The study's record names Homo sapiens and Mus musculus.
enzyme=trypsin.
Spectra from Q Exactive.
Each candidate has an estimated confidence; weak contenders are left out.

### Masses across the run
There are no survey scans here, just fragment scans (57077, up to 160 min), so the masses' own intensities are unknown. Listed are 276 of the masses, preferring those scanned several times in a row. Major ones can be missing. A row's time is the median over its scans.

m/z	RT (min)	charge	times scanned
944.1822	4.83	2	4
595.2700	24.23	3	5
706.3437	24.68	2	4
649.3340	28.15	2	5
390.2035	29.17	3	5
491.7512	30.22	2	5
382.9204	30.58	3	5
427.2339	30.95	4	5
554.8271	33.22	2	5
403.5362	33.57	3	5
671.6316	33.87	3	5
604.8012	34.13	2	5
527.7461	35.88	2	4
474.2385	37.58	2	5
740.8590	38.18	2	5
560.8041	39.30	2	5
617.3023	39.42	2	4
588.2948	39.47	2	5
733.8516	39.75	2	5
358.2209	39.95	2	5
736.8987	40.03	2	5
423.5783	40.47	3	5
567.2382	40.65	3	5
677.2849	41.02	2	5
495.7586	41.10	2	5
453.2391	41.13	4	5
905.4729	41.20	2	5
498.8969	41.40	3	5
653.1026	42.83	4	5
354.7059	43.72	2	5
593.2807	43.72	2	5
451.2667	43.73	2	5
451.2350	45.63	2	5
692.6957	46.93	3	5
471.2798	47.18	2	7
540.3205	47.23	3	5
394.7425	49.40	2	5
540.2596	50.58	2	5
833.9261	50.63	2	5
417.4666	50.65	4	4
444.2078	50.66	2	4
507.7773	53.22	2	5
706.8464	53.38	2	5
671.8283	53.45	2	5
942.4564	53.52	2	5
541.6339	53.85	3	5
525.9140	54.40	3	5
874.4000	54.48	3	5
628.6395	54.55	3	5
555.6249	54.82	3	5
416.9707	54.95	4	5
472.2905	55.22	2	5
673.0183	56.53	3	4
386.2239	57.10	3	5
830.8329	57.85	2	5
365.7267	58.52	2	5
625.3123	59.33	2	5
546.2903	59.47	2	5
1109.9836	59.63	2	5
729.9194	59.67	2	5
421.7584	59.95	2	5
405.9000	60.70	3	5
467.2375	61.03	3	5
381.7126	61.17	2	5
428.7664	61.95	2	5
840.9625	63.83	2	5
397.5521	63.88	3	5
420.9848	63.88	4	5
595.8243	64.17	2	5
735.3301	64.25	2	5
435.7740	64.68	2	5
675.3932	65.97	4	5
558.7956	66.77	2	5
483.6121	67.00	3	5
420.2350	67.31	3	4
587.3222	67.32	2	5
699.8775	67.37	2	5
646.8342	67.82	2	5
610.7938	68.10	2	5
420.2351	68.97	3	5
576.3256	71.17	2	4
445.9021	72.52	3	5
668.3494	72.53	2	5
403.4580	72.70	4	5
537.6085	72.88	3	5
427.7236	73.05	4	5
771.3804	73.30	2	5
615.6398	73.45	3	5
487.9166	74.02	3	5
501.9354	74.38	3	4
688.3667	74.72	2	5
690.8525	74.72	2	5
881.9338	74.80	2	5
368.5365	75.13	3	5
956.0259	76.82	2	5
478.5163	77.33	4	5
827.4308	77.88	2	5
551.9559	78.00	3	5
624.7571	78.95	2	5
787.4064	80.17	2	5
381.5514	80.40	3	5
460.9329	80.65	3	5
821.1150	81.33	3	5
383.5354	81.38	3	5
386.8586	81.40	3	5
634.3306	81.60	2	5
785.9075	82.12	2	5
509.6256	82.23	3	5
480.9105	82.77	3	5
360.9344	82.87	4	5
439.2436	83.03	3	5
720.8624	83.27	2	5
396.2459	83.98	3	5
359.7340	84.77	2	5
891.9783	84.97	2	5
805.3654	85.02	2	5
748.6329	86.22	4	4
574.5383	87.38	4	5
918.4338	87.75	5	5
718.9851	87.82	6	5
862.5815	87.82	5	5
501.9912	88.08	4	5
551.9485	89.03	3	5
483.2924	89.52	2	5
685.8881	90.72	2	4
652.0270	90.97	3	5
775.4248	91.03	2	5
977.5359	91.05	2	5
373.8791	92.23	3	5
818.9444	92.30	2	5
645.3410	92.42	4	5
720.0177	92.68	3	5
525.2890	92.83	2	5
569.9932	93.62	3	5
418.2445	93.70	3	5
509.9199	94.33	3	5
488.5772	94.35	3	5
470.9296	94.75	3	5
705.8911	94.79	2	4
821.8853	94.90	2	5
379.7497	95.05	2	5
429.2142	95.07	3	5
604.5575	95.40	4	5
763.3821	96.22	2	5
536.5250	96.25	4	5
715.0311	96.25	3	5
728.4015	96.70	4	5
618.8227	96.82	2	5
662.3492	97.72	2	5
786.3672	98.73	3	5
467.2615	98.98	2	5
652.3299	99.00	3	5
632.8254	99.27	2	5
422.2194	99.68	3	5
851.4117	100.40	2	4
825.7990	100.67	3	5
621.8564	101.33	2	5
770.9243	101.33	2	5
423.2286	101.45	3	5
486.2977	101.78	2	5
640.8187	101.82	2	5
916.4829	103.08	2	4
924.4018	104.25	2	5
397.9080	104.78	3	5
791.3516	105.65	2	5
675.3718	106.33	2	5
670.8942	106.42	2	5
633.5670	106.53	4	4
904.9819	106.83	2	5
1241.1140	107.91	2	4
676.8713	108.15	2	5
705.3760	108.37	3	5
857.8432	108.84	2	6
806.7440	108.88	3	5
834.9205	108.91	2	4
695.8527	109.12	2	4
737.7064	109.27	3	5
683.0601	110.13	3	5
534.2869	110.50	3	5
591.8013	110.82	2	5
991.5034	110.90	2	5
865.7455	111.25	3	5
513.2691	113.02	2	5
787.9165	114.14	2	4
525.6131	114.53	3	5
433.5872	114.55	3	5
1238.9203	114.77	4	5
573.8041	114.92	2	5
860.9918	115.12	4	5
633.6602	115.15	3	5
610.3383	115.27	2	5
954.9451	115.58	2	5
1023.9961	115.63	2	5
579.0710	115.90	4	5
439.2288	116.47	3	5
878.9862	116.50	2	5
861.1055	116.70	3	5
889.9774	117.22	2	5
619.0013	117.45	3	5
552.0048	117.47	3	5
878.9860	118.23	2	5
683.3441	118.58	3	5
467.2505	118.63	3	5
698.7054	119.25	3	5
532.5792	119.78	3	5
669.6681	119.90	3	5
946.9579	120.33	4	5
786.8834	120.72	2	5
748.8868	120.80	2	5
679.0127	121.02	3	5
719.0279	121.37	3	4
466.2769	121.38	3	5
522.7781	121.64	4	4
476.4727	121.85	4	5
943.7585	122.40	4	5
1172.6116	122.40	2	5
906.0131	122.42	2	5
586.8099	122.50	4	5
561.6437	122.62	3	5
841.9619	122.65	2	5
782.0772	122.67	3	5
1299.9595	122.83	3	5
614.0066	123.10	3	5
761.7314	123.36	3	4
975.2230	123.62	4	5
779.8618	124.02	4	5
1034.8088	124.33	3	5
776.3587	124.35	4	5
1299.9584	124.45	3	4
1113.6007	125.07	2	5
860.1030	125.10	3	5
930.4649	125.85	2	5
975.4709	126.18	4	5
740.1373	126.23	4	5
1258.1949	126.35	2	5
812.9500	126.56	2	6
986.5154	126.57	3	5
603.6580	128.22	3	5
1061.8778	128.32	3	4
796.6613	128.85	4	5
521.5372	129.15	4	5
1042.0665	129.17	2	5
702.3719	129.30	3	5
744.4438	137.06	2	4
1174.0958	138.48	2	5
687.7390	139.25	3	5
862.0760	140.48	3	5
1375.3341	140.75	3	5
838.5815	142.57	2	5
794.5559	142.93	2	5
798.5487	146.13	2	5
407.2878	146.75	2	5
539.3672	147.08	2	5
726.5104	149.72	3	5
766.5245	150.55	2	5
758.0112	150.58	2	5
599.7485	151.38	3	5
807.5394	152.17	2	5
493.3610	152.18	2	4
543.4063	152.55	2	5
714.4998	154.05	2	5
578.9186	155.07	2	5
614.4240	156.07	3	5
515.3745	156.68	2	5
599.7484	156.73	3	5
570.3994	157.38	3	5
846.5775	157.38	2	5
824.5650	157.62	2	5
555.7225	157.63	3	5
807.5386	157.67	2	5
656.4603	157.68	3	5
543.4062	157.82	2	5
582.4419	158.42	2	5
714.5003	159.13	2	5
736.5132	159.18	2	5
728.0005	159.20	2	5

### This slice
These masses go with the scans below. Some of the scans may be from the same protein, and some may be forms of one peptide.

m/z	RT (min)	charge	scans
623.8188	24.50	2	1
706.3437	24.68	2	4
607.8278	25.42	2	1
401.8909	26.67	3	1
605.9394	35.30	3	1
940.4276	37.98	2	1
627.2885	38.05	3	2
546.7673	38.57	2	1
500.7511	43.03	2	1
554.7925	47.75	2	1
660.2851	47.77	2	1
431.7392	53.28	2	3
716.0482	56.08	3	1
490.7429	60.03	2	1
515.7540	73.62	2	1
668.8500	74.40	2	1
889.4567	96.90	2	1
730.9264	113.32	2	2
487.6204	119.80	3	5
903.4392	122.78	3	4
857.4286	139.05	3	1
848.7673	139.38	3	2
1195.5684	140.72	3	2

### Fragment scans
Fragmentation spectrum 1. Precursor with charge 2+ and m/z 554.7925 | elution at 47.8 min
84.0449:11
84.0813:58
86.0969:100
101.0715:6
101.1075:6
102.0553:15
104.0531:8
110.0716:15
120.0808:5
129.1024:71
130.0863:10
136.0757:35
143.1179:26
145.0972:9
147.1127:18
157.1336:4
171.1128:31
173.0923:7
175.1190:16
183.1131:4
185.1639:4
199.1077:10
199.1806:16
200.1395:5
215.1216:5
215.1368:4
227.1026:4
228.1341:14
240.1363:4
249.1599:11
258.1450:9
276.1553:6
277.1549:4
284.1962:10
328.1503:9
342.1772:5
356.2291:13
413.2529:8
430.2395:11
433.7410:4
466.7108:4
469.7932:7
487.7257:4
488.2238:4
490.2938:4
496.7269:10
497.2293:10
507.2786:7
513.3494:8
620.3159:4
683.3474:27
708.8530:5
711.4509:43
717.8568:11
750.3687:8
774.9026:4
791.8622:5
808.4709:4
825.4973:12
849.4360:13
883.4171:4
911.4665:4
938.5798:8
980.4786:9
Peak assignments: y(1) +K at 147.1127; y(2) +E at 276.1553; y(6) at 750.3687; y(7) +V at 849.4360; y(8) +M at 980.4786; y(1)-H2O at 129.1024; y(1)-NH3 at 130.0863; y(2)-H2O at 258.1450; a(1) at 101.1075; E-H2O immonium at 84.0449; K-NH3 immonium at 84.0813; L/I immonium at 86.0969; E immonium at 102.0553; M immonium at 104.0531
Putative peptide: KMVMETIEK
Posterior probability: 0.99
From: Splicing factor 3B subunit 1 (SF3B1, O75533)
Probably co-isolated: AVLNPTPIKR (2+, m/z 554.85): b(2) at 171.1128; y(1) at 175.1190; b(3) at 284.1962; y(4) at 513.3494; y(6) at 711.4509; y(7) at 825.4973; y(8) at 938.5798

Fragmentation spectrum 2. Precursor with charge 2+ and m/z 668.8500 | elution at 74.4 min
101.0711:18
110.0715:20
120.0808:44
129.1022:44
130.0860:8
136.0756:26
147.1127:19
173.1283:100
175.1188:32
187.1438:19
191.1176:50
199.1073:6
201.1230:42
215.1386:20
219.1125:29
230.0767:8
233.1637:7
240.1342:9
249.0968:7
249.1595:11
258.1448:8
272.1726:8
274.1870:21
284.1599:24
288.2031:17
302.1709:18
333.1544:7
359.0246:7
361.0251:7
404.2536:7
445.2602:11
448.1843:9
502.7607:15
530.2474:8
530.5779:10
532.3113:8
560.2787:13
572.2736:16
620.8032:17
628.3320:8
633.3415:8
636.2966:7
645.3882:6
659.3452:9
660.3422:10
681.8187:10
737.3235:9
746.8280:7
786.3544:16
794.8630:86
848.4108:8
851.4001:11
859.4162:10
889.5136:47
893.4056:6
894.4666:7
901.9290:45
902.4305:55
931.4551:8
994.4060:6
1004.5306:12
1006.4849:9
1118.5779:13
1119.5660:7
Peak assignments: y(1) +K at 147.1127; y(3) +KE at 404.2536; y(4) +Q at 532.3113; y(5) +I at 645.3882; y(7) +PF at 889.5136; y(7)²⁺ at 445.2602; y(8) +D at 1004.5306; y(9) +N at 1118.5779; y(10)²⁺ +F at 633.3415; b(2) +AF at 219.1125; b(3) +N at 333.1544; b(4) +D at 448.1843; y(1)-H2O at 129.1022; y(1)-NH3 at 130.0860; y(2)-H2O at 258.1448; a(2) at 191.1176; p-NH3²⁺ at 660.3422; Q immonium at 101.0711; F immonium at 120.0808
Putative peptide: AFNDPFIQKEK
Posterior probability: 0.99
From: Heat shock protein 105 kDa (HSPH1, Q92598)

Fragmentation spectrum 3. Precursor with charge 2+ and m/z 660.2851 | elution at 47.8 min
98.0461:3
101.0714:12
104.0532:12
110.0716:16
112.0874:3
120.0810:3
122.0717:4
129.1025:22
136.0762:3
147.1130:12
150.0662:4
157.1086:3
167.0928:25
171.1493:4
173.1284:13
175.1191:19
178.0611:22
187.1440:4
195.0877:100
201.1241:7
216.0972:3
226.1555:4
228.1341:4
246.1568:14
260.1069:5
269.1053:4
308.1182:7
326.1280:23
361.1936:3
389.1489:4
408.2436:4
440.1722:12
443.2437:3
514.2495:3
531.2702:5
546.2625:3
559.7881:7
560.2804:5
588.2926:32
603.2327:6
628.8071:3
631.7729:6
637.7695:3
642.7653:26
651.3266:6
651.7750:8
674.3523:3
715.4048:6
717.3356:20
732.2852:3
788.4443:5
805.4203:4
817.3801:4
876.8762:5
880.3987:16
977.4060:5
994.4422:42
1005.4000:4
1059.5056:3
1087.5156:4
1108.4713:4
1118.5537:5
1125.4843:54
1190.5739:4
Peak assignments: y(1) +R at 175.1191; y(2) +A at 246.1568; y(5) +PGM at 531.2702; y(6) +G at 588.2926; y(7) +E at 717.3356; y(8) +Y at 880.3987; y(9) +N at 994.4422; y(10) +M at 1125.4843; y(11)²⁺ +H at 631.7729; b(2) +GH at 195.0877; b(3) +M at 326.1280; b(4) +N at 440.1722; b(5) +Y at 603.2327; y(1)-H2O at 157.1086; y(5)-NH3 at 514.2495; y(9)-NH3 at 977.4060; b(3)-H2O at 308.1182; a(2) at 167.0928; p-NH3²⁺ at 651.7750; internal GMA at 260.1069; internal HM at 269.1053; M immonium at 104.0532; H immonium at 110.0716; R-NH3 immonium at 112.0874; Y immonium at 136.0762
Putative peptide: GHMNYEGPGMAR
Posterior probability: 0.99
From: Serine/threonine-protein kinase WNK1 (WNK1, Q9H4A3)

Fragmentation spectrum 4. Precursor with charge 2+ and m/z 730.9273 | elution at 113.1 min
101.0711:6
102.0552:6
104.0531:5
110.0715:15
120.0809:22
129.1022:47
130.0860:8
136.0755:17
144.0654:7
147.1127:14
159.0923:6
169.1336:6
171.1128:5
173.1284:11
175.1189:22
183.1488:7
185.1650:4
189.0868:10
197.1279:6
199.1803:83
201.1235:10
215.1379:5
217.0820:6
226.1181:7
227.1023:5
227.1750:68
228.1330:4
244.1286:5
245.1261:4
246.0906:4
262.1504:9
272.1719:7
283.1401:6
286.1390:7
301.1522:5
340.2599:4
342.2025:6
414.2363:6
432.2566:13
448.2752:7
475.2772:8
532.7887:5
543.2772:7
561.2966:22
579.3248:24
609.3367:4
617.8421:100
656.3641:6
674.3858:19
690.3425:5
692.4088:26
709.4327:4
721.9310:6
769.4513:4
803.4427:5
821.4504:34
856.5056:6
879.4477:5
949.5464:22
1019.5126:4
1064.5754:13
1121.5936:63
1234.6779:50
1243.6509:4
Peak assignments: y(1) +R at 175.1189; y(2) +S at 262.1504; y(4) +GI at 432.2566; y(5) +F at 579.3248; y(6) +I at 692.4088; y(7) +E at 821.4504; y(8) +K at 949.5464; y(8)²⁺ at 475.2772; y(9) +D at 1064.5754; y(9)²⁺ at 532.7887; y(10) +G at 1121.5936; y(10)²⁺ at 561.2966; y(11) +I at 1234.6779; y(11)²⁺ at 617.8421; y(12)²⁺ +I at 674.3858; b(2) +LI at 227.1750; b(3) +I at 340.2599; b(7) at 769.4513; y(2)-NH3 at 245.1261; y(7)-H2O at 803.4427; a(2) at 199.1803; internal IG at 171.1128; internal IS-CO at 173.1284; internal IS at 201.1235; internal DK at 244.1286; internal IGD at 286.1390; internal GDK at 301.1522; internal IGDK at 414.2363; E immonium at 102.0552; F immonium at 120.0809
Putative peptide: LIIGDKEIFGISR
Posterior probability: 0.99
From: Bifunctional ligase/repressor BirA (birA, P06709, Escherichia coli), a common contaminant

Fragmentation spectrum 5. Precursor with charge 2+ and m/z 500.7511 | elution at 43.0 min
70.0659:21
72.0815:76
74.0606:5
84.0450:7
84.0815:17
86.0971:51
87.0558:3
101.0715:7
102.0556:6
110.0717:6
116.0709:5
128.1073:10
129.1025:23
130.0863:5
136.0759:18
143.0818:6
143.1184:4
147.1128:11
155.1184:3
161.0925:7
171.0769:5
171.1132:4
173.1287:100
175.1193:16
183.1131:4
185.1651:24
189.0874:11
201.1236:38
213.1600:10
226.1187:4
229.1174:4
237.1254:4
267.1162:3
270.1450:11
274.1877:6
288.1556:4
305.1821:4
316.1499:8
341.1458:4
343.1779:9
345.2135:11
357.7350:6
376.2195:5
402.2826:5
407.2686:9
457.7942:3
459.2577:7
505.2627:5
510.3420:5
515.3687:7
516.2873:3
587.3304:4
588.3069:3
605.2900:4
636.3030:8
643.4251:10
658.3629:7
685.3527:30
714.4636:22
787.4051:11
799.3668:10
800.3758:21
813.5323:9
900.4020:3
Peak assignments: y(1) +K at 147.1128; y(4) +QPS at 459.2577; y(6) +EP at 685.3527; y(6)²⁺ at 343.1779; y(7) +D at 800.3758; b(2) +SL at 201.1236; b(3) +D at 316.1499; y(1)-H2O at 129.1025; y(1)-NH3 at 130.0863; y(5)-NH3²⁺ at 270.1450; b(2)-H2O at 183.1131; a(2) at 173.1287; a(3) at 288.1556; internal PQ at 226.1187; internal LD at 229.1174; P immonium at 70.0659; E-H2O immonium at 84.0450; K-NH3 immonium at 84.0815; L/I immonium at 86.0971; Q immonium at 101.0715; E immonium at 102.0556
Putative peptide: SLDEPQPSK
Posterior probability: 0.60
Lower-ranked matches: VTYMEASAK at M+1 (prob. 0.10); something else (prob. 0.30)
The fragments do not clearly separate these candidates.
From: DNA polymerase lambda (Poll, Q9QXE2, Mus musculus), if the peptide is right
Probably co-isolated: STVAQLVKR (2+, m/z 501.31): y(1) at 175.1193; b(2) at 189.0874; y(3) at 402.2826; y(4) at 515.3687; y(5) at 643.4251; y(6) at 714.4636; y(7) at 813.5323

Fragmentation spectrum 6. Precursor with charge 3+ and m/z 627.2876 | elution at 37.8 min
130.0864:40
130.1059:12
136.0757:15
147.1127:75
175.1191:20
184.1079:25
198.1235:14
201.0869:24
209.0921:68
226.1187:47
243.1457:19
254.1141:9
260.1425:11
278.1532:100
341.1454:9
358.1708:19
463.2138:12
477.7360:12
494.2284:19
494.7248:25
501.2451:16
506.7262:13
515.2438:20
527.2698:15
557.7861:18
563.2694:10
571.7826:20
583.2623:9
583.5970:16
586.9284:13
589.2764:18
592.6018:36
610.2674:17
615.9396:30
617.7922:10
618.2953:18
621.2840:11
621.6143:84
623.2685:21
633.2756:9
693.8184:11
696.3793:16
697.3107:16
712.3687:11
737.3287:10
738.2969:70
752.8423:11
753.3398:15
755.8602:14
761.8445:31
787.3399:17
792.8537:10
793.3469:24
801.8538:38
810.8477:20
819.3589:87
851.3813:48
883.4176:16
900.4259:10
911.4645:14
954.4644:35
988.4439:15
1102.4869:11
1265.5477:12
Peak assignments: y(1) +K at 147.1127; y(2) +M at 278.1532; y(4) +SE at 494.2284; y(5) +E at 623.2685; y(6) +D at 738.2969; y(7) +I at 851.3813; y(8) +H at 988.4439; y(8)²⁺ at 494.7248; y(9) +N at 1102.4869; y(10) +Y at 1265.5477; y(10)²⁺ at 633.2756; y(12)²⁺ +EK at 761.8445; y(13)²⁺ +D at 819.3589; y(14)³⁺ +K at 589.2764; b(2) +NK at 243.1457; b(3) +D at 358.1708; b(8)²⁺ at 515.2438; b(9)²⁺ +I at 571.7826; b(11)²⁺ +DE at 693.8184; b(12)²⁺ +S at 737.3287; b(13)²⁺ +E at 801.8538; y(1)-NH3 at 130.0864; y(2)-H2O at 260.1425; y(12)-H2O²⁺ at 752.8423; y(12)-NH3²⁺ at 753.3398; y(13)-NH3²⁺ at 810.8477; b(2)-NH3 at 226.1187; b(3)-NH3 at 341.1454; b(8)-NH3²⁺ at 506.7262; b(9)-NH3²⁺ at 563.2694; b(13)-H2O²⁺ at 792.8537; b(13)-NH3²⁺ at 793.3469; p-H2O³⁺ at 621.2840; p-NH3³⁺ at 621.6143; Y immonium at 136.0757
Putative peptide: NKDEKYNHIDESEMK
Posterior probability: 0.99
From: Heat shock protein 105 kDa (HSPH1, Q92598)

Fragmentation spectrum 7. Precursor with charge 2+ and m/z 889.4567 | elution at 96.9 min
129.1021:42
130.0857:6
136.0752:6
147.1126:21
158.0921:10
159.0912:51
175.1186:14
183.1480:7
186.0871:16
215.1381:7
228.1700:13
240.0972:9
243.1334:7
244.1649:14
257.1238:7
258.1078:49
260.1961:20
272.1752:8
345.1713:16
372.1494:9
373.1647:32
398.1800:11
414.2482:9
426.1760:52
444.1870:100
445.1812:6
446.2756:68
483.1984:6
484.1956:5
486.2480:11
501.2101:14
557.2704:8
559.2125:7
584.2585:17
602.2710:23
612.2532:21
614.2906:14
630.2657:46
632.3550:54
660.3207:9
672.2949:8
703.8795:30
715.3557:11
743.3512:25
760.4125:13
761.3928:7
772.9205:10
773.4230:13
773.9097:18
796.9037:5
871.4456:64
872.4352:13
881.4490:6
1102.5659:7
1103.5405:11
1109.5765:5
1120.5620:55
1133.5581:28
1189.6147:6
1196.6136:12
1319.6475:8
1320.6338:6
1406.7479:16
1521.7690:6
Peak assignments: y(1) +K at 147.1126; y(10) at 1109.5765; y(11) +S at 1196.6136; y(13) +PI at 1406.7479; y(13)²⁺ at 703.8795; y(14) +D at 1521.7690; y(14)²⁺ at 761.3928; y(15)²⁺ +A at 796.9037; b(2) +NA at 186.0871; b(3) +A at 257.1238; b(4) +D at 372.1494; y(1)-H2O at 129.1021; y(1)-NH3 at 130.0857; y(2)-H2O at 228.1700; b(3)-NH3 at 240.0972; b(12)-H2O²⁺ at 614.2906; a(2) at 158.0921
Putative peptide: NAADPISGDFKEISSVK
Posterior probability: 0.90
From: Proliferation marker protein Ki-67 (MKI67, P46013)

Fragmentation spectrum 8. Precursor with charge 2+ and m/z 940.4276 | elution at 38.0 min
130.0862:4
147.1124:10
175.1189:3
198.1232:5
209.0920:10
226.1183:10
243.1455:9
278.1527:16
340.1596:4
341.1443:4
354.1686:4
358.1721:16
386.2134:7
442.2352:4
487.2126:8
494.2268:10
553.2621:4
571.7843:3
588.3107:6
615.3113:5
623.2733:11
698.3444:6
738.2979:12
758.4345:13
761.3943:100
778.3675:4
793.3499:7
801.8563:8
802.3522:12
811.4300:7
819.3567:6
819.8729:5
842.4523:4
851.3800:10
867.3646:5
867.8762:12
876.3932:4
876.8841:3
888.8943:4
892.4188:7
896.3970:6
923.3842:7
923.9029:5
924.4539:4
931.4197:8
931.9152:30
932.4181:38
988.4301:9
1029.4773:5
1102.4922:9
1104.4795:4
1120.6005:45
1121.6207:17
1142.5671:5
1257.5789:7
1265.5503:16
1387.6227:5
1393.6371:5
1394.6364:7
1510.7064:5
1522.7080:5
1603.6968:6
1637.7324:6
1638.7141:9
The same neutral mass as scan 6, at another charge and at about the same time. Shared peaks include that scan's y(4), y(5), y(6), y(7), y(8), y(9), y(10) and y(13)²⁺.
Peak assignments: y(1) +K at 147.1124; y(2) +M at 278.1527; y(4) +SE at 494.2268; y(5) +E at 623.2733; y(6) +D at 738.2979; y(7) +I at 851.3800; y(8) +H at 988.4301; y(9) +N at 1102.4922; y(10) +Y at 1265.5503; y(11) +K at 1393.6371; y(12) +E at 1522.7080; y(13) +D at 1637.7324; y(13)²⁺ at 819.3567; b(2) +NK at 243.1455; b(3) +D at 358.1721; b(4) +E at 487.2126; b(5) +K at 615.3113; b(6) +Y at 778.3675; b(7) +N at 892.4188; b(8) +H at 1029.4773; b(9) +I at 1142.5671; b(9)²⁺ at 571.7843; b(10) +D at 1257.5789; b(13)²⁺ +ESE at 801.8563; b(14)²⁺ +M at 867.3646; y(1)-NH3 at 130.0862; b(2)-NH3 at 226.1183; b(3)-H2O at 340.1596; b(3)-NH3 at 341.1443; b(13)-NH3²⁺ at 793.3499; p-H2O²⁺ at 931.4197; p-NH3²⁺ at 931.9152; b(13)²⁺ iso1 at 802.3522; p-NH3²⁺ iso1 at 932.4181; y(11) iso1 at 1394.6364
Putative peptide: NKDEKYNHIDESEMK
Posterior probability: 0.99
From: Heat shock protein 105 kDa (HSPH1, Q92598)

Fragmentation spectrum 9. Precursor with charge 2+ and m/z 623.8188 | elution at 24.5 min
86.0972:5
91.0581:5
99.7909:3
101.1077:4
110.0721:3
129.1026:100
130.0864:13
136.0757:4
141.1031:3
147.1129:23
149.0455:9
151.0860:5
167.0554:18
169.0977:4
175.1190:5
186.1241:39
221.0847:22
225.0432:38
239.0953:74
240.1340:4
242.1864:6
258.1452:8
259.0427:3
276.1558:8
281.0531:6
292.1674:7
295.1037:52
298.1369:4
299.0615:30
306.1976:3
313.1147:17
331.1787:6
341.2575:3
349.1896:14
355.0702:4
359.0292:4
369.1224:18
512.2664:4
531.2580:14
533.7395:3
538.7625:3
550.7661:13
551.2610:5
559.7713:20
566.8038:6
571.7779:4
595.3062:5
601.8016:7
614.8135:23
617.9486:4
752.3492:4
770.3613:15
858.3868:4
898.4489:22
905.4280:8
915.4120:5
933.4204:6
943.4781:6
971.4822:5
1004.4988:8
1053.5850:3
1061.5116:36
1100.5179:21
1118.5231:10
Peak assignments: y(1) +K at 147.1129; y(2) +E at 276.1558; y(6) at 770.3613; y(7) +K at 898.4489; y(8) +Y at 1061.5116; y(8)²⁺ at 531.2580; y(9)²⁺ +K at 595.3062; b(2) +GK at 186.1241; b(3) +Y at 349.1896; b(8) at 971.4822; b(9) +E at 1100.5179; b(9)²⁺ at 550.7661; y(1)-H2O at 129.1026; y(1)-NH3 at 130.0864; y(2)-H2O at 258.1452; y(6)-H2O at 752.3492; b(2)-NH3 at 169.0977; b(3)-H2O at 331.1787; p-H2O²⁺ at 614.8135; L/I immonium at 86.0972; K immonium at 101.1077; Y immonium at 136.0757
Putative peptide: GKYKEETIEK + a sodium ion in place of a proton (+21.982 Da) (site open)
Posterior probability: 0.90
From: Large ribosomal subunit protein uL24 (RPL26, P61254)

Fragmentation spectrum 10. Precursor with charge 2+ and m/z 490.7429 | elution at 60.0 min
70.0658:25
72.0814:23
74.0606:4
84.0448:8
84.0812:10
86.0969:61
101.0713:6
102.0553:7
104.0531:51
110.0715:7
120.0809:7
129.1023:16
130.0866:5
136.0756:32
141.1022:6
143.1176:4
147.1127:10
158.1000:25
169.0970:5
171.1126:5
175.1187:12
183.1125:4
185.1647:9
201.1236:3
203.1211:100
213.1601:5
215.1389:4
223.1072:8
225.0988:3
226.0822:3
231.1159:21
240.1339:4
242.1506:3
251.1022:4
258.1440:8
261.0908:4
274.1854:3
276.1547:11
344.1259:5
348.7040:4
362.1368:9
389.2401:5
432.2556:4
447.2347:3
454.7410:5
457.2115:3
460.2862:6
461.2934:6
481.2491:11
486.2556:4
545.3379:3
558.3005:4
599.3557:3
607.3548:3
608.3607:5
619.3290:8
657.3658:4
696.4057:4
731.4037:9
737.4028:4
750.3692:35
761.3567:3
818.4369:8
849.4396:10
Against scan 1, this peptide measures about 128.10 Da lighter. The peaks in common include scan 1's y(1), y(2), y(6) and y(7).
Peak assignments: y(1) +K at 147.1127; y(2) +E at 276.1547; y(3) +I at 389.2401; y(5) +ET at 619.3290; y(6) +M at 750.3692; y(7) +V at 849.4396; b(2) +MV at 231.1159; y(1)-H2O at 129.1023; y(1)-NH3 at 130.0866; y(2)-H2O at 258.1440; a(2) at 203.1211; internal TI at 215.1389; internal ME at 261.0908; internal MET-H2O at 344.1259; internal MET at 362.1368; V immonium at 72.0814; T immonium at 74.0606; E-H2O immonium at 84.0448; K-NH3 immonium at 84.0812; L/I immonium at 86.0969; E immonium at 102.0553; M immonium at 104.0531
Putative peptide: MVMETIEK
Posterior probability: 0.99
From: Splicing factor 3B subunit 1 (SF3B1, O75533)

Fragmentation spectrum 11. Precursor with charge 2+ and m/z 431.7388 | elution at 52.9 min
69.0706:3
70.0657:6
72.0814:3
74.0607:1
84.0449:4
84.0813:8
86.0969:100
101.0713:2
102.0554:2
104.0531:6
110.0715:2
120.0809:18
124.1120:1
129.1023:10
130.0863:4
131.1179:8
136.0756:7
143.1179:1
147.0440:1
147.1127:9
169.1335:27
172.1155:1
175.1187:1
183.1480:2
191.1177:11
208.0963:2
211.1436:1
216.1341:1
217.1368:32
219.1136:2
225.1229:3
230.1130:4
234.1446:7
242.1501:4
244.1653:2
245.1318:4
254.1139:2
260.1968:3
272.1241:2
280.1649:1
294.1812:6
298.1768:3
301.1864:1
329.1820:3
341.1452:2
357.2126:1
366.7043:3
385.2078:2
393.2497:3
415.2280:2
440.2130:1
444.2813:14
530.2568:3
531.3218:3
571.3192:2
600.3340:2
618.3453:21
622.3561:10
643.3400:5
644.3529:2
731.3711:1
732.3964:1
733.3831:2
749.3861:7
Peak assignments: y(1) +K at 147.1127; y(2) +S at 234.1446; y(4) +PL at 444.2813; y(6) +SS at 618.3453; y(7) +M at 749.3861; b(2) +IM at 245.1318; y(1)-H2O at 129.1023; y(1)-NH3 at 130.0863; y(2)-H2O at 216.1341; y(6)-H2O at 600.3340; y(7)-H2O at 731.3711; a(2) at 217.1368; internal PL-CO at 183.1480; internal PL at 211.1436; internal SSP-H2O at 254.1139; internal SSP at 272.1241; internal SPL-H2O at 280.1649; internal SPL at 298.1768; internal SSPL at 385.2078; P immonium at 70.0657; K-NH3 immonium at 84.0813; L/I immonium at 86.0969; M immonium at 104.0531
Putative peptide: IMSSPLSK
Posterior probability: 0.99
From: Large ribosomal subunit protein uL24 (RPL26, P61254) (or a close relative)

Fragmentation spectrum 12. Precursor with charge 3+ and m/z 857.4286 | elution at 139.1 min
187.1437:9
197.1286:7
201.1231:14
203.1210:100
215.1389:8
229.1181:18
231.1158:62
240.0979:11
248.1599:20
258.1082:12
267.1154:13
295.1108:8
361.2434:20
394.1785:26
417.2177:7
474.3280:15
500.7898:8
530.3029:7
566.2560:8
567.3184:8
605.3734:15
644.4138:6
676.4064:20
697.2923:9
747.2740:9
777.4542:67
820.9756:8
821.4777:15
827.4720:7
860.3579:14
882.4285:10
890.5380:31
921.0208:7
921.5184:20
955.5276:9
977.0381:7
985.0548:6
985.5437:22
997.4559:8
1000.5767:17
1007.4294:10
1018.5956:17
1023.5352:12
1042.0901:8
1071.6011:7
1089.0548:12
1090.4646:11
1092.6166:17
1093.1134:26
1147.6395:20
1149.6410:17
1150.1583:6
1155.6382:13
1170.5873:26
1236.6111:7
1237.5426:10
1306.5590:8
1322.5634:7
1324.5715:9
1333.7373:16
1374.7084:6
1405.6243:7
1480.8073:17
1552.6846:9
Peak assignments: y(2) +TK at 248.1599; y(3) +L at 361.2434; y(4) +L at 474.3280; y(5) +M at 605.3734; y(6) +A at 676.4064; y(7) +T at 777.4542; y(8) +I at 890.5380; y(9) +Q at 1018.5956; y(10) +E at 1147.6395; y(12) +SV at 1333.7373; y(13) +F at 1480.8073; y(18)²⁺ at 1023.5352; y(19)²⁺ +M at 1089.0548; y(20)²⁺ +Y at 1170.5873; b(2) +VM at 231.1158; b(3) +Y at 394.1785; b(9) at 1090.4646; b(10) +F at 1237.5426; b(11) +S at 1324.5715; b(13) +VE at 1552.6846; y(9)-H2O at 1000.5767; y(9)-H2O²⁺ at 500.7898; b(11)-H2O at 1306.5590; b(12)-H2O at 1405.6243; a(2) at 203.1210; internal IT-CO at 187.1437; internal IT-H2O at 197.1286; internal VE-CO at 201.1231; internal IT at 215.1389; internal VE at 229.1181; internal EQ-H2O at 240.0979; internal EQ at 258.1082; internal MY-CO at 267.1154; internal MY at 295.1108; internal ITAM at 417.2177
Putative peptide: VMYMGEEHLFSVEQITAMLLTK
Posterior probability: 0.99
From: Heat shock protein 105 kDa (HSPH1, Q92598)

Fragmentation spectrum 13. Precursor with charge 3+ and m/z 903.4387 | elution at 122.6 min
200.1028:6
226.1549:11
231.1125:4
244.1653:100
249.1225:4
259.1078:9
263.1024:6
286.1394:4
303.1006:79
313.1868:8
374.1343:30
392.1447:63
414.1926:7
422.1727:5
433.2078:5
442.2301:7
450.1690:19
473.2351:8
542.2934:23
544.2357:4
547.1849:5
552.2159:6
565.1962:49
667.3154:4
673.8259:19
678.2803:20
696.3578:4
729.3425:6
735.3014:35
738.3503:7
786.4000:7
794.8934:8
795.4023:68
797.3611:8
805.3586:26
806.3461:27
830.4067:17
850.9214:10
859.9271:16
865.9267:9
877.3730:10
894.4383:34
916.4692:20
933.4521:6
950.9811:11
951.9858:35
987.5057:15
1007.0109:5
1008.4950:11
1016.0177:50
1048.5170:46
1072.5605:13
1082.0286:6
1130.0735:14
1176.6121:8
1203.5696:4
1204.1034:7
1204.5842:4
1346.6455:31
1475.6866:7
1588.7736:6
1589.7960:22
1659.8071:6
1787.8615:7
Peak assignments: y(2) +PK at 244.1653; y(5) +GGD at 473.2351; y(7) +GH at 667.3154; y(8) +A at 738.3503; y(10) +VG at 894.4383; y(12) +PG at 1048.5170; y(13) +K at 1176.6121; y(15)²⁺ +SQ at 696.3578; y(17) +PT at 1589.7960; y(17)²⁺ at 795.4023; y(18)²⁺ +E at 859.9271; y(19)²⁺ +L at 916.4692; y(20)²⁺ +A at 951.9858; y(21)²⁺ +A at 987.5057; y(22)²⁺ +G at 1016.0177; y(23)²⁺ +L at 1072.5605; y(24)²⁺ +D at 1130.0735; b(2) +[+42.0106]-ME at 303.1006; b(3) +F at 450.1690; b(4) +D at 565.1962; b(5) +L at 678.2803; b(6) +G at 735.3014; b(7) +A at 806.3461; b(8) +A at 877.3730; y(2)-H2O at 226.1549; y(11)-H2O at 933.4521; y(17)-H2O²⁺ at 786.4000; y(18)-H2O²⁺ at 850.9214; y(22)-H2O²⁺ at 1007.0109; b(4)-H2O at 547.1849; a(3) at 422.1727; internal GAA at 200.1028; internal FD at 263.1024; internal DLG at 286.1394; internal LGAA at 313.1868; internal EFD-H2O at 374.1343; internal EFD at 392.1447; internal FDLG at 433.2078; internal PTSQK at 542.2934
Putative peptide: [+42.0106]-MEFDLGAALEPTSQKPGVGAGHGGDPK
Posterior probability: 0.99
From: Immortalization up-regulated protein (IMUP, Q9GZP8)

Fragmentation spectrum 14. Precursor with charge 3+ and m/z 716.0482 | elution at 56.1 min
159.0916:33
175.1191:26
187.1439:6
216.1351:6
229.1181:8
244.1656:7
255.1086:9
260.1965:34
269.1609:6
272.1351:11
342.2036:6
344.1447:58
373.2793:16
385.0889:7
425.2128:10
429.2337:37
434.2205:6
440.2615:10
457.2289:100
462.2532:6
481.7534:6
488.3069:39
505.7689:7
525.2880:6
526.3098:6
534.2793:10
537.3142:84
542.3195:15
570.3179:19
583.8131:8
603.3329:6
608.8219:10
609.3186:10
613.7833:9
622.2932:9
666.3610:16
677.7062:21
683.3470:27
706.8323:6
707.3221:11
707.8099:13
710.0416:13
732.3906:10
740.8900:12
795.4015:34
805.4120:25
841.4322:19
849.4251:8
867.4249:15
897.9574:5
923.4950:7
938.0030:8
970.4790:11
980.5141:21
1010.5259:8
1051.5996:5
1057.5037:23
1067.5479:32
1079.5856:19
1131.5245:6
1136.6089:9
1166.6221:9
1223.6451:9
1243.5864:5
Peak assignments: y(1) +R at 175.1191; y(4) +PPA at 440.2615; y(5) +P at 537.3142; y(5)²⁺ at 269.1609; y(6) +E at 666.3610; y(7) +E at 795.4015; y(8) +K at 923.4950; y(8)²⁺ at 462.2532; y(9) +S at 1010.5259; y(9)²⁺ at 505.7689; y(10) +G at 1067.5479; y(10)²⁺ at 534.2793; y(11) +V at 1166.6221; y(11)²⁺ at 583.8131; y(14)²⁺ +PSL at 732.3906; y(18)²⁺ at 938.0030; y(19)³⁺ +R at 677.7062; b(2) +DR at 272.1351; b(6) at 683.3470; b(8) +PS at 867.4249; b(8)²⁺ at 434.2205; b(9) +L at 980.5141; b(10) +V at 1079.5856; b(11) +G at 1136.6089; b(12) +S at 1223.6451; b(14)²⁺ +KE at 740.8900; b(15)²⁺ +E at 805.4120; b(2)-NH3 at 255.1086; b(8)-H2O at 849.4251; b(8)-H2O²⁺ at 425.2128; b(9)-H2O²⁺ at 481.7534; p-H2O³⁺ at 710.0416; internal SK at 216.1351
Putative peptide: DRPVSQPSLVGSKEEPPPAR
Posterior probability: 0.99
From: Serine/threonine-protein kinase WNK1 (WNK1, Q9H4A3)

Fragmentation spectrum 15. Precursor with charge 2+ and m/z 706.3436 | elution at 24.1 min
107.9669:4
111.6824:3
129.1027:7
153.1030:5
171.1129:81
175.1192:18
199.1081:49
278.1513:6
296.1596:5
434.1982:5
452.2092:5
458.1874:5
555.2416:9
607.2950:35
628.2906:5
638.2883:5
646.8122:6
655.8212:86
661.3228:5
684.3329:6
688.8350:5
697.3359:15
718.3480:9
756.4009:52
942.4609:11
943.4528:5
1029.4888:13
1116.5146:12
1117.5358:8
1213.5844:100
Peak assignments: y(1) +R at 175.1192; y(4) +SGD at 434.1982; y(7) +PPK at 756.4009; y(9) +GE at 942.4609; y(10) +S at 1029.4888; y(12) +PS at 1213.5844; y(12)²⁺ at 607.2950; y(13)²⁺ +P at 655.8212; b(2) +TP at 199.1081; b(3) +P at 296.1596; y(13)-H2O²⁺ at 646.8122; b(3)-H2O at 278.1513; b(5)-H2O at 452.2092; a(2) at 171.1129; p-H2O²⁺ at 697.3359; internal PSSGE at 458.1874; internal PPSSGE at 555.2416
Putative peptide: TPPSSGEPPKSGDR
Posterior probability: 0.99
From: Microtubule-associated protein tau (MAPT, P10636)

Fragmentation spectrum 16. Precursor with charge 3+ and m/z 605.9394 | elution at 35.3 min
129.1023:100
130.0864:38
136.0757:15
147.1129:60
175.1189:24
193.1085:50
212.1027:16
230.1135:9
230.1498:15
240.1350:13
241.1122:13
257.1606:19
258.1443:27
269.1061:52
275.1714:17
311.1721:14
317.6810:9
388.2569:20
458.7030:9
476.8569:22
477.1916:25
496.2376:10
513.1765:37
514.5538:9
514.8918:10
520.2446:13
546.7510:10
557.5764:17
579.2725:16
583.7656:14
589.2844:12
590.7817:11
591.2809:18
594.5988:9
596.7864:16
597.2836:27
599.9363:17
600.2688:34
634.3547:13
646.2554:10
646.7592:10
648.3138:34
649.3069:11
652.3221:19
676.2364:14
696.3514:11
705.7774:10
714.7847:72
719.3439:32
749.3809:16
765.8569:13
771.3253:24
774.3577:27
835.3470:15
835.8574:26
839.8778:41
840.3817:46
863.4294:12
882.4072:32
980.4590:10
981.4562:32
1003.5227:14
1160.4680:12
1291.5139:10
Peak assignments: y(1) +K at 147.1129; y(2) +Q at 275.1714; y(3) +I at 388.2569; y(8) at 1003.5227; y(10)²⁺ +YH at 652.3221; y(12)²⁺ +ED at 774.3577; y(13)²⁺ +M at 839.8778; b(2) +HM at 269.1061; b(4) +ED at 513.1765; b(5) +Y at 676.2364; b(11)²⁺ at 714.7847; b(12)²⁺ +I at 771.3253; b(13)²⁺ +Q at 835.3470; y(1)-H2O at 129.1023; y(1)-NH3 at 130.0864; y(2)-H2O at 257.1606; y(2)-NH3 at 258.1443; b(11)-H2O²⁺ at 705.7774; a(2) at 241.1122; p-H2O³⁺ at 599.9363; p-NH3³⁺ at 600.2688; Y immonium at 136.0757; y(13)²⁺ iso1 at 840.3817
Putative peptide: HMEDYHTDRQDIQK
Posterior probability: 0.99
From: Rho guanine nucleotide exchange factor 7 (ARHGEF7, Q14155)

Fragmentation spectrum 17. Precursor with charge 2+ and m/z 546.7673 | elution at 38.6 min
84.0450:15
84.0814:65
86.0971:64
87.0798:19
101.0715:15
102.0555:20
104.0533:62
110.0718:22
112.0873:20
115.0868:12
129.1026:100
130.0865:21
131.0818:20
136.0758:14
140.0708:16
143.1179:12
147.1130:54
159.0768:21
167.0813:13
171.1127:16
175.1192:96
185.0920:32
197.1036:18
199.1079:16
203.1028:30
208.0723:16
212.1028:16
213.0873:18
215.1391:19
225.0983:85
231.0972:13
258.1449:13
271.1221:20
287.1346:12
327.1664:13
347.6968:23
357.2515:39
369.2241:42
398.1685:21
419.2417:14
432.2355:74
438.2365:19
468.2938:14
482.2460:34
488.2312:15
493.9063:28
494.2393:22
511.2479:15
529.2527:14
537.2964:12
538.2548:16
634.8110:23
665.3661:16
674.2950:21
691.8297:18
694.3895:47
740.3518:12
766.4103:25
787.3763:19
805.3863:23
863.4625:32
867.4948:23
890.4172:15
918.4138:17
Peak assignments: y(1) +R at 175.1192; y(3) +LM at 419.2417; y(6) +QEE at 805.3863; b(5) at 674.2950; b(6) +L at 787.3763; b(7) +M at 918.4138; b(2)-NH3 at 271.1221; a(7) at 890.4172; p-NH3²⁺ at 538.2548; E-H2O immonium at 84.0450; L/I immonium at 86.0971; Q immonium at 101.0715; E immonium at 102.0555; M immonium at 104.0533; R-NH3 immonium at 112.0873
Putative peptide: MRQEELMR
Posterior probability: 0.95
From: WW domain-containing transcription regulator protein 1 (WWTR1, Q9GZV5)

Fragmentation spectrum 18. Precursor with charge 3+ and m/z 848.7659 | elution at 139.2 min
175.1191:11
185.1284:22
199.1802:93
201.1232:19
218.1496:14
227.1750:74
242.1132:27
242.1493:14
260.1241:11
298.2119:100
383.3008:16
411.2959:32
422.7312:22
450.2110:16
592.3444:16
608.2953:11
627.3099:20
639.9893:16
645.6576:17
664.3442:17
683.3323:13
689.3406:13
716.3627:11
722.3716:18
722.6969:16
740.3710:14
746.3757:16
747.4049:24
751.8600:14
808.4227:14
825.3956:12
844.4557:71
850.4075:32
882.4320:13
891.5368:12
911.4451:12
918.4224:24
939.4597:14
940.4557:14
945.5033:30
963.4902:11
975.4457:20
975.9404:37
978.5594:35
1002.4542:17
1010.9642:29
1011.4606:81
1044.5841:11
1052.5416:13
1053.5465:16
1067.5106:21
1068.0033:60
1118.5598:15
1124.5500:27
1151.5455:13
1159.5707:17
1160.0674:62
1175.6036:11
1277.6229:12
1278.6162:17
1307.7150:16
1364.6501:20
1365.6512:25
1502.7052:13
Peak assignments: y(1) +R at 175.1191; y(4) +GMS at 450.2110; y(6) +TL at 664.3442; y(8) +GE at 850.4075; y(9) +L at 963.4902; y(12) +GEQ[+0.9840] at 1278.6162; y(13) +S at 1365.6512; y(13)²⁺ at 683.3323; y(14) +H at 1502.7052; y(14)²⁺ at 751.8600; y(15)²⁺ +F at 825.3956; y(17)²⁺ +GE at 918.4224; y(18)²⁺ +N at 975.4457; y(19)²⁺ +A at 1010.9642; y(20)²⁺ +L at 1067.5106; y(22)²⁺ +AL at 1159.5707; b(2) +LI at 227.1750; b(3) +A at 298.2119; b(4) +L at 411.2959; y(9)-H2O at 945.5033; y(19)-NH3²⁺ at 1002.4542; a(2) at 199.1802; y(18)²⁺ iso1 at 975.9404
Putative peptide: LIALLANGEFHSGEQ[+0.9840]LGETLGMSR
Posterior probability: 0.90
From: Bifunctional ligase/repressor BirA (birA, P06709, Escherichia coli), a common contaminant

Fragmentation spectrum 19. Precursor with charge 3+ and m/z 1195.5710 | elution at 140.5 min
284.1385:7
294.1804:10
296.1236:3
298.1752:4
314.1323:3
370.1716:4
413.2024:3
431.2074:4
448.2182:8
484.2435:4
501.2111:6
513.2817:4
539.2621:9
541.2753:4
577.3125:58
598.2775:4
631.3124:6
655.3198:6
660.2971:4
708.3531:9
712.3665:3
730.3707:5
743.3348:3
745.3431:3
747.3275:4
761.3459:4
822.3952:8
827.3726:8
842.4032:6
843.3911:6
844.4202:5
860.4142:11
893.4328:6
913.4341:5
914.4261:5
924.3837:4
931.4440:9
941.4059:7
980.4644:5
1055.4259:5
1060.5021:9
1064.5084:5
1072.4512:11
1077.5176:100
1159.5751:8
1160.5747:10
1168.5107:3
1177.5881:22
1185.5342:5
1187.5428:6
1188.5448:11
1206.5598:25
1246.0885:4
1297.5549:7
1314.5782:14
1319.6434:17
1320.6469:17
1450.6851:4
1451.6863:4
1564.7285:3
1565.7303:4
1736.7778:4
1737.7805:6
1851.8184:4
Peak assignments: no assignments
Putative peptide: not identified

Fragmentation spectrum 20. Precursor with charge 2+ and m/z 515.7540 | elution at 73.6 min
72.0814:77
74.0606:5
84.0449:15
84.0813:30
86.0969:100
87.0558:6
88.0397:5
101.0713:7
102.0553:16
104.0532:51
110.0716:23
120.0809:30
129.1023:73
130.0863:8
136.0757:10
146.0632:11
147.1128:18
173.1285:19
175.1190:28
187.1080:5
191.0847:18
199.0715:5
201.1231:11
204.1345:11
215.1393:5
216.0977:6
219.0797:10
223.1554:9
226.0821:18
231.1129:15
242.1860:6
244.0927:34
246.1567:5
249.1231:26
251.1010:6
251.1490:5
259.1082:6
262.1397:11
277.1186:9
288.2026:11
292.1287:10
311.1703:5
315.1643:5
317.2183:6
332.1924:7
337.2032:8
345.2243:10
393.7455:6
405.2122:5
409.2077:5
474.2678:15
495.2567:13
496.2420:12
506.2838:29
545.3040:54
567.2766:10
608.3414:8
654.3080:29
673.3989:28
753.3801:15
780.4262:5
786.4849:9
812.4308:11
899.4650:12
Peak assignments: y(1) +K at 147.1128; y(2) +G at 204.1345; y(3) +Q at 332.1924; y(4) +Y at 495.2567; y(5) +I at 608.3414; y(7) +GF at 812.4308; y(8) +S at 899.4650; b(2) +MS at 219.0797; y(1)-H2O at 129.1023; y(1)-NH3 at 130.0863; y(2)-NH3 at 187.1080; y(3)-NH3 at 315.1643; a(2) at 191.0847; internal SGF at 292.1287; internal IYQ at 405.2122; Q-NH3 immonium at 84.0449; K-NH3 immonium at 84.0813; L/I immonium at 86.0969; Q immonium at 101.0713; M immonium at 104.0532; F immonium at 120.0809; Y immonium at 136.0757
Putative peptide: MSGFIYQGK
Posterior probability: 0.99
From: Rho guanine nucleotide exchange factor 7 (ARHGEF7, Q14155) (or a close relative)

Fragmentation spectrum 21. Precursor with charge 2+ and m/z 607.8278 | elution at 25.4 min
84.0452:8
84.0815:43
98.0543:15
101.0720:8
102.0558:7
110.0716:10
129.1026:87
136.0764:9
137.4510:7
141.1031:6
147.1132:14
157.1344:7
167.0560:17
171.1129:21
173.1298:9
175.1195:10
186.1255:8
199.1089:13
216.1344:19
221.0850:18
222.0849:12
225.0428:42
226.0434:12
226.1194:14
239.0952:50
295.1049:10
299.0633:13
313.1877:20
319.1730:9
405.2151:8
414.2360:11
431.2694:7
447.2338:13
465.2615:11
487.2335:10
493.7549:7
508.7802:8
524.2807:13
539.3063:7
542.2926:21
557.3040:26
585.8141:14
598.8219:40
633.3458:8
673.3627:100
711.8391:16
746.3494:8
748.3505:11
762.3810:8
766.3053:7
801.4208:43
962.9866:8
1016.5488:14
Peak assignments: y(1) +R at 175.1195; y(3) +GS at 319.1730; y(7) at 673.3627; y(8) +Q at 801.4208; y(9)²⁺ +K at 465.2615; y(10) +S at 1016.5488; y(10)²⁺ at 508.7802; y(11)²⁺ +P at 557.3040; b(2) +TP at 199.1089; b(4) +SK at 414.2360; b(5) +Q at 542.2926; b(5)-H2O at 524.2807; a(2) at 171.1129; p-H2O²⁺ at 598.8219; internal PSK at 313.1877; Q-NH3 immonium at 84.0452; K-NH3 immonium at 84.0815; Q immonium at 101.0720
Putative peptide: TPSKQPGSIGSR
Posterior probability: 0.99
From: TBC1 domain family member 9B (TBC1D9B, Q66K14)

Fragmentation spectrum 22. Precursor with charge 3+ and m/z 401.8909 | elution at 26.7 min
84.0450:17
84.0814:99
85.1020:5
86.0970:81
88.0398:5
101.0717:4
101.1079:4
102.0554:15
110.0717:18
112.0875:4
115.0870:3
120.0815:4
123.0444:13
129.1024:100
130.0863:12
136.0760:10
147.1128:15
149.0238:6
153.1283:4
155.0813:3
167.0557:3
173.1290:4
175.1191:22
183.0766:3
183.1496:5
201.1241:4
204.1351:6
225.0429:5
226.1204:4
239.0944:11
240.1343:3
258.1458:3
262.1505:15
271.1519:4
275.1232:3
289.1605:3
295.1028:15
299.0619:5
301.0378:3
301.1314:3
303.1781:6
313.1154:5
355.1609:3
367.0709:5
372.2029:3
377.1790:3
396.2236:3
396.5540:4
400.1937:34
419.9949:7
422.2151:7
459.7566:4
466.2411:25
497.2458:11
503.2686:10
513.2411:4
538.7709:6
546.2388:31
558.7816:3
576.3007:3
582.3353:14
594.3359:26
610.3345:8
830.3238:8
Peak assignments: y(1) +R at 175.1191; y(2) +Q at 303.1781; y(3) +Y at 466.2411; y(4) +K at 594.3359; b(2) +RN at 271.1519; b(3) +E at 400.1937; b(4) +P at 497.2458; b(5) +I at 610.3345; y(4)-NH3²⁺ at 289.1605; a(3) at 372.2029; a(5) at 582.3353; E-H2O immonium at 84.0450; K-NH3 immonium at 84.0814; L/I immonium at 86.0970; Q immonium at 101.0717; K immonium at 101.1079; E immonium at 102.0554; R-NH3 immonium at 112.0875; Y immonium at 136.0760
Putative peptide: RNEPIKYQR
Posterior probability: 0.99
From: Probable ribosome biogenesis protein RLP24 (RSL24D1, Q9UHA3)

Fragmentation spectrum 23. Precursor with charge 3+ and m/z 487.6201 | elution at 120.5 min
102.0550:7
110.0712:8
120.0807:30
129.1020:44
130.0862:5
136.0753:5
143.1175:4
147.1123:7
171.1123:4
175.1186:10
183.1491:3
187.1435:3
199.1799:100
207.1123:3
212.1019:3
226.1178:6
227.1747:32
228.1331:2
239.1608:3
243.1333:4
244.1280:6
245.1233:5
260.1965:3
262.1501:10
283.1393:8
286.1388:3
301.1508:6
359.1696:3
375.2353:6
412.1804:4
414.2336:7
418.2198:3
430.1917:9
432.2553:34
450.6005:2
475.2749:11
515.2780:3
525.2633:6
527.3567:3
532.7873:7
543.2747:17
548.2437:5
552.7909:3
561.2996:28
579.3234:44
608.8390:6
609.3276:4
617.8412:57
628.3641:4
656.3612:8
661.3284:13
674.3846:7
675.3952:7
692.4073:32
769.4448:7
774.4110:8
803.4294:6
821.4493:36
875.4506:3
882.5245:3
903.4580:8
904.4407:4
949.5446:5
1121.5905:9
Same neutral mass as scan 4, at another charge, but 7 min later. Shared peaks include that scan's y(7), y(8), y(8)²⁺, y(9)²⁺, y(10), y(10)²⁺, y(11)²⁺ and y(12)²⁺.
Peak assignments: y(1) +R at 175.1186; y(2) +S at 262.1501; y(3) +I at 375.2353; y(4) +G at 432.2553; y(5) +F at 579.3234; y(6) +I at 692.4073; y(7) +E at 821.4493; y(8) +K at 949.5446; y(8)²⁺ at 475.2749; y(9)²⁺ +D at 532.7873; y(10) +G at 1121.5905; y(10)²⁺ at 561.2996; y(11)²⁺ +I at 617.8412; y(12)²⁺ +I at 674.3846; b(2) +LI at 227.1747; b(7) at 769.4448; b(8) +I at 882.5245; y(2)-NH3 at 245.1233; y(10)-NH3²⁺ at 552.7909; y(11)-H2O²⁺ at 608.8390; y(11)-NH3²⁺ at 609.3276; a(2) at 199.1799; internal IG-CO at 143.1175; internal IG at 171.1123; internal EI at 243.1333; internal DK at 244.1280; internal IGD at 286.1388; internal GDK at 301.1508; internal IGDK at 414.2336; internal GDKE at 430.1917; E immonium at 102.0550; F immonium at 120.0807
Putative peptide: LIIGDKEIFGISR
Posterior probability: 0.99
From: Bifunctional ligase/repressor BirA (birA, P06709, Escherichia coli), a common contaminant

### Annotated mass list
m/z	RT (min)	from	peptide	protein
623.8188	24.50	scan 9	GKYKEETIEK, carrying a sodium ion in place of a proton (+21.982 Da) at an undetermined site	RPL26
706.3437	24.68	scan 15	TPPSSGEPPKSGDR	MAPT
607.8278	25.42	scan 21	TPSKQPGSIGSR	TBC1D9B
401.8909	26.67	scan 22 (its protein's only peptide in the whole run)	RNEPIKYQR	RSL24D1 (rests on one peptide)
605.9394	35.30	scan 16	HMEDYHTDRQDIQK	ARHGEF7
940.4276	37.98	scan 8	NKDEKYNHIDESEMK	HSPH1
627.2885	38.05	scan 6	NKDEKYNHIDESEMK	HSPH1
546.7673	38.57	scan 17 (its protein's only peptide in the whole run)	MRQEELMR	WWTR1 (rests on one peptide)
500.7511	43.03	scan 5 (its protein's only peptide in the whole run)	SLDEPQPSK (uncertain)	Poll, if the peptide is right (rests on one peptide)
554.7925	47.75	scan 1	KMVMETIEK	SF3B1
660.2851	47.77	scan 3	GHMNYEGPGMAR	WNK1
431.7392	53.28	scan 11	IMSSPLSK	RPL26 (or a close relative)
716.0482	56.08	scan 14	DRPVSQPSLVGSKEEPPPAR	WNK1
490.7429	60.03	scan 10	MVMETIEK	SF3B1
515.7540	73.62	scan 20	MSGFIYQGK	ARHGEF7 (or a close relative)
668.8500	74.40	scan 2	AFNDPFIQKEK	HSPH1
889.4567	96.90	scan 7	NAADPISGDFKEISSVK	MKI67
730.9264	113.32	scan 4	LIIGDKEIFGISR	birA of Escherichia coli, a contaminant
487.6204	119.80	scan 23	LIIGDKEIFGISR	birA of Escherichia coli, a contaminant
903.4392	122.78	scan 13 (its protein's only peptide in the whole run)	[+42.0106]-MEFDLGAALEPTSQKPGVGAGHGGDPK	IMUP (rests on one peptide)
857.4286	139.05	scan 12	VMYMGEEHLFSVEQITAMLLTK	HSPH1
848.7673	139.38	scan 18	LIALLANGEFHSGEQ[+0.9840]LGETLGMSR	birA of Escherichia coli, a contaminant
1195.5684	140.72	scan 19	unknown	-

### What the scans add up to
- Scans 1 and 10: 2 peptides of Splicing factor 3B subunit 1 (SF3B1, O75533). These scans cover residues 866-874 of its 1304 residues.
- Scans 2, 6, 8 and 12: 3 peptides of Heat shock protein 105 kDa (HSPH1, Q92598). These scans cover residues 74-84, 103-124 and 735-749 of its 858 residues.
- Scans 3 and 14: 2 peptides of Serine/threonine-protein kinase WNK1 (WNK1, Q9H4A3). These scans cover residues 163-182 and 2272-2283 of its 2382 residues.
- Scans 4, 18 and 23: 2 peptides of Bifunctional ligase/repressor BirA (birA, P06709, Escherichia coli), a common contaminant. These scans cover residues 10-33 and 278-290 of its 321 residues.
- Scans 9 and 11: 2 peptides of Large ribosomal subunit protein uL24 (RPL26, P61254). These scans cover residues 29-36 and 133-142 of its 145 residues. 1 of the peptides could also come from a close relative.
- Scans 16 and 20: 2 peptides of Rho guanine nucleotide exchange factor 7 (ARHGEF7, Q14155). These scans cover residues 423-436 and 517-525 of its 803 residues. 1 of the peptides could also come from a close relative.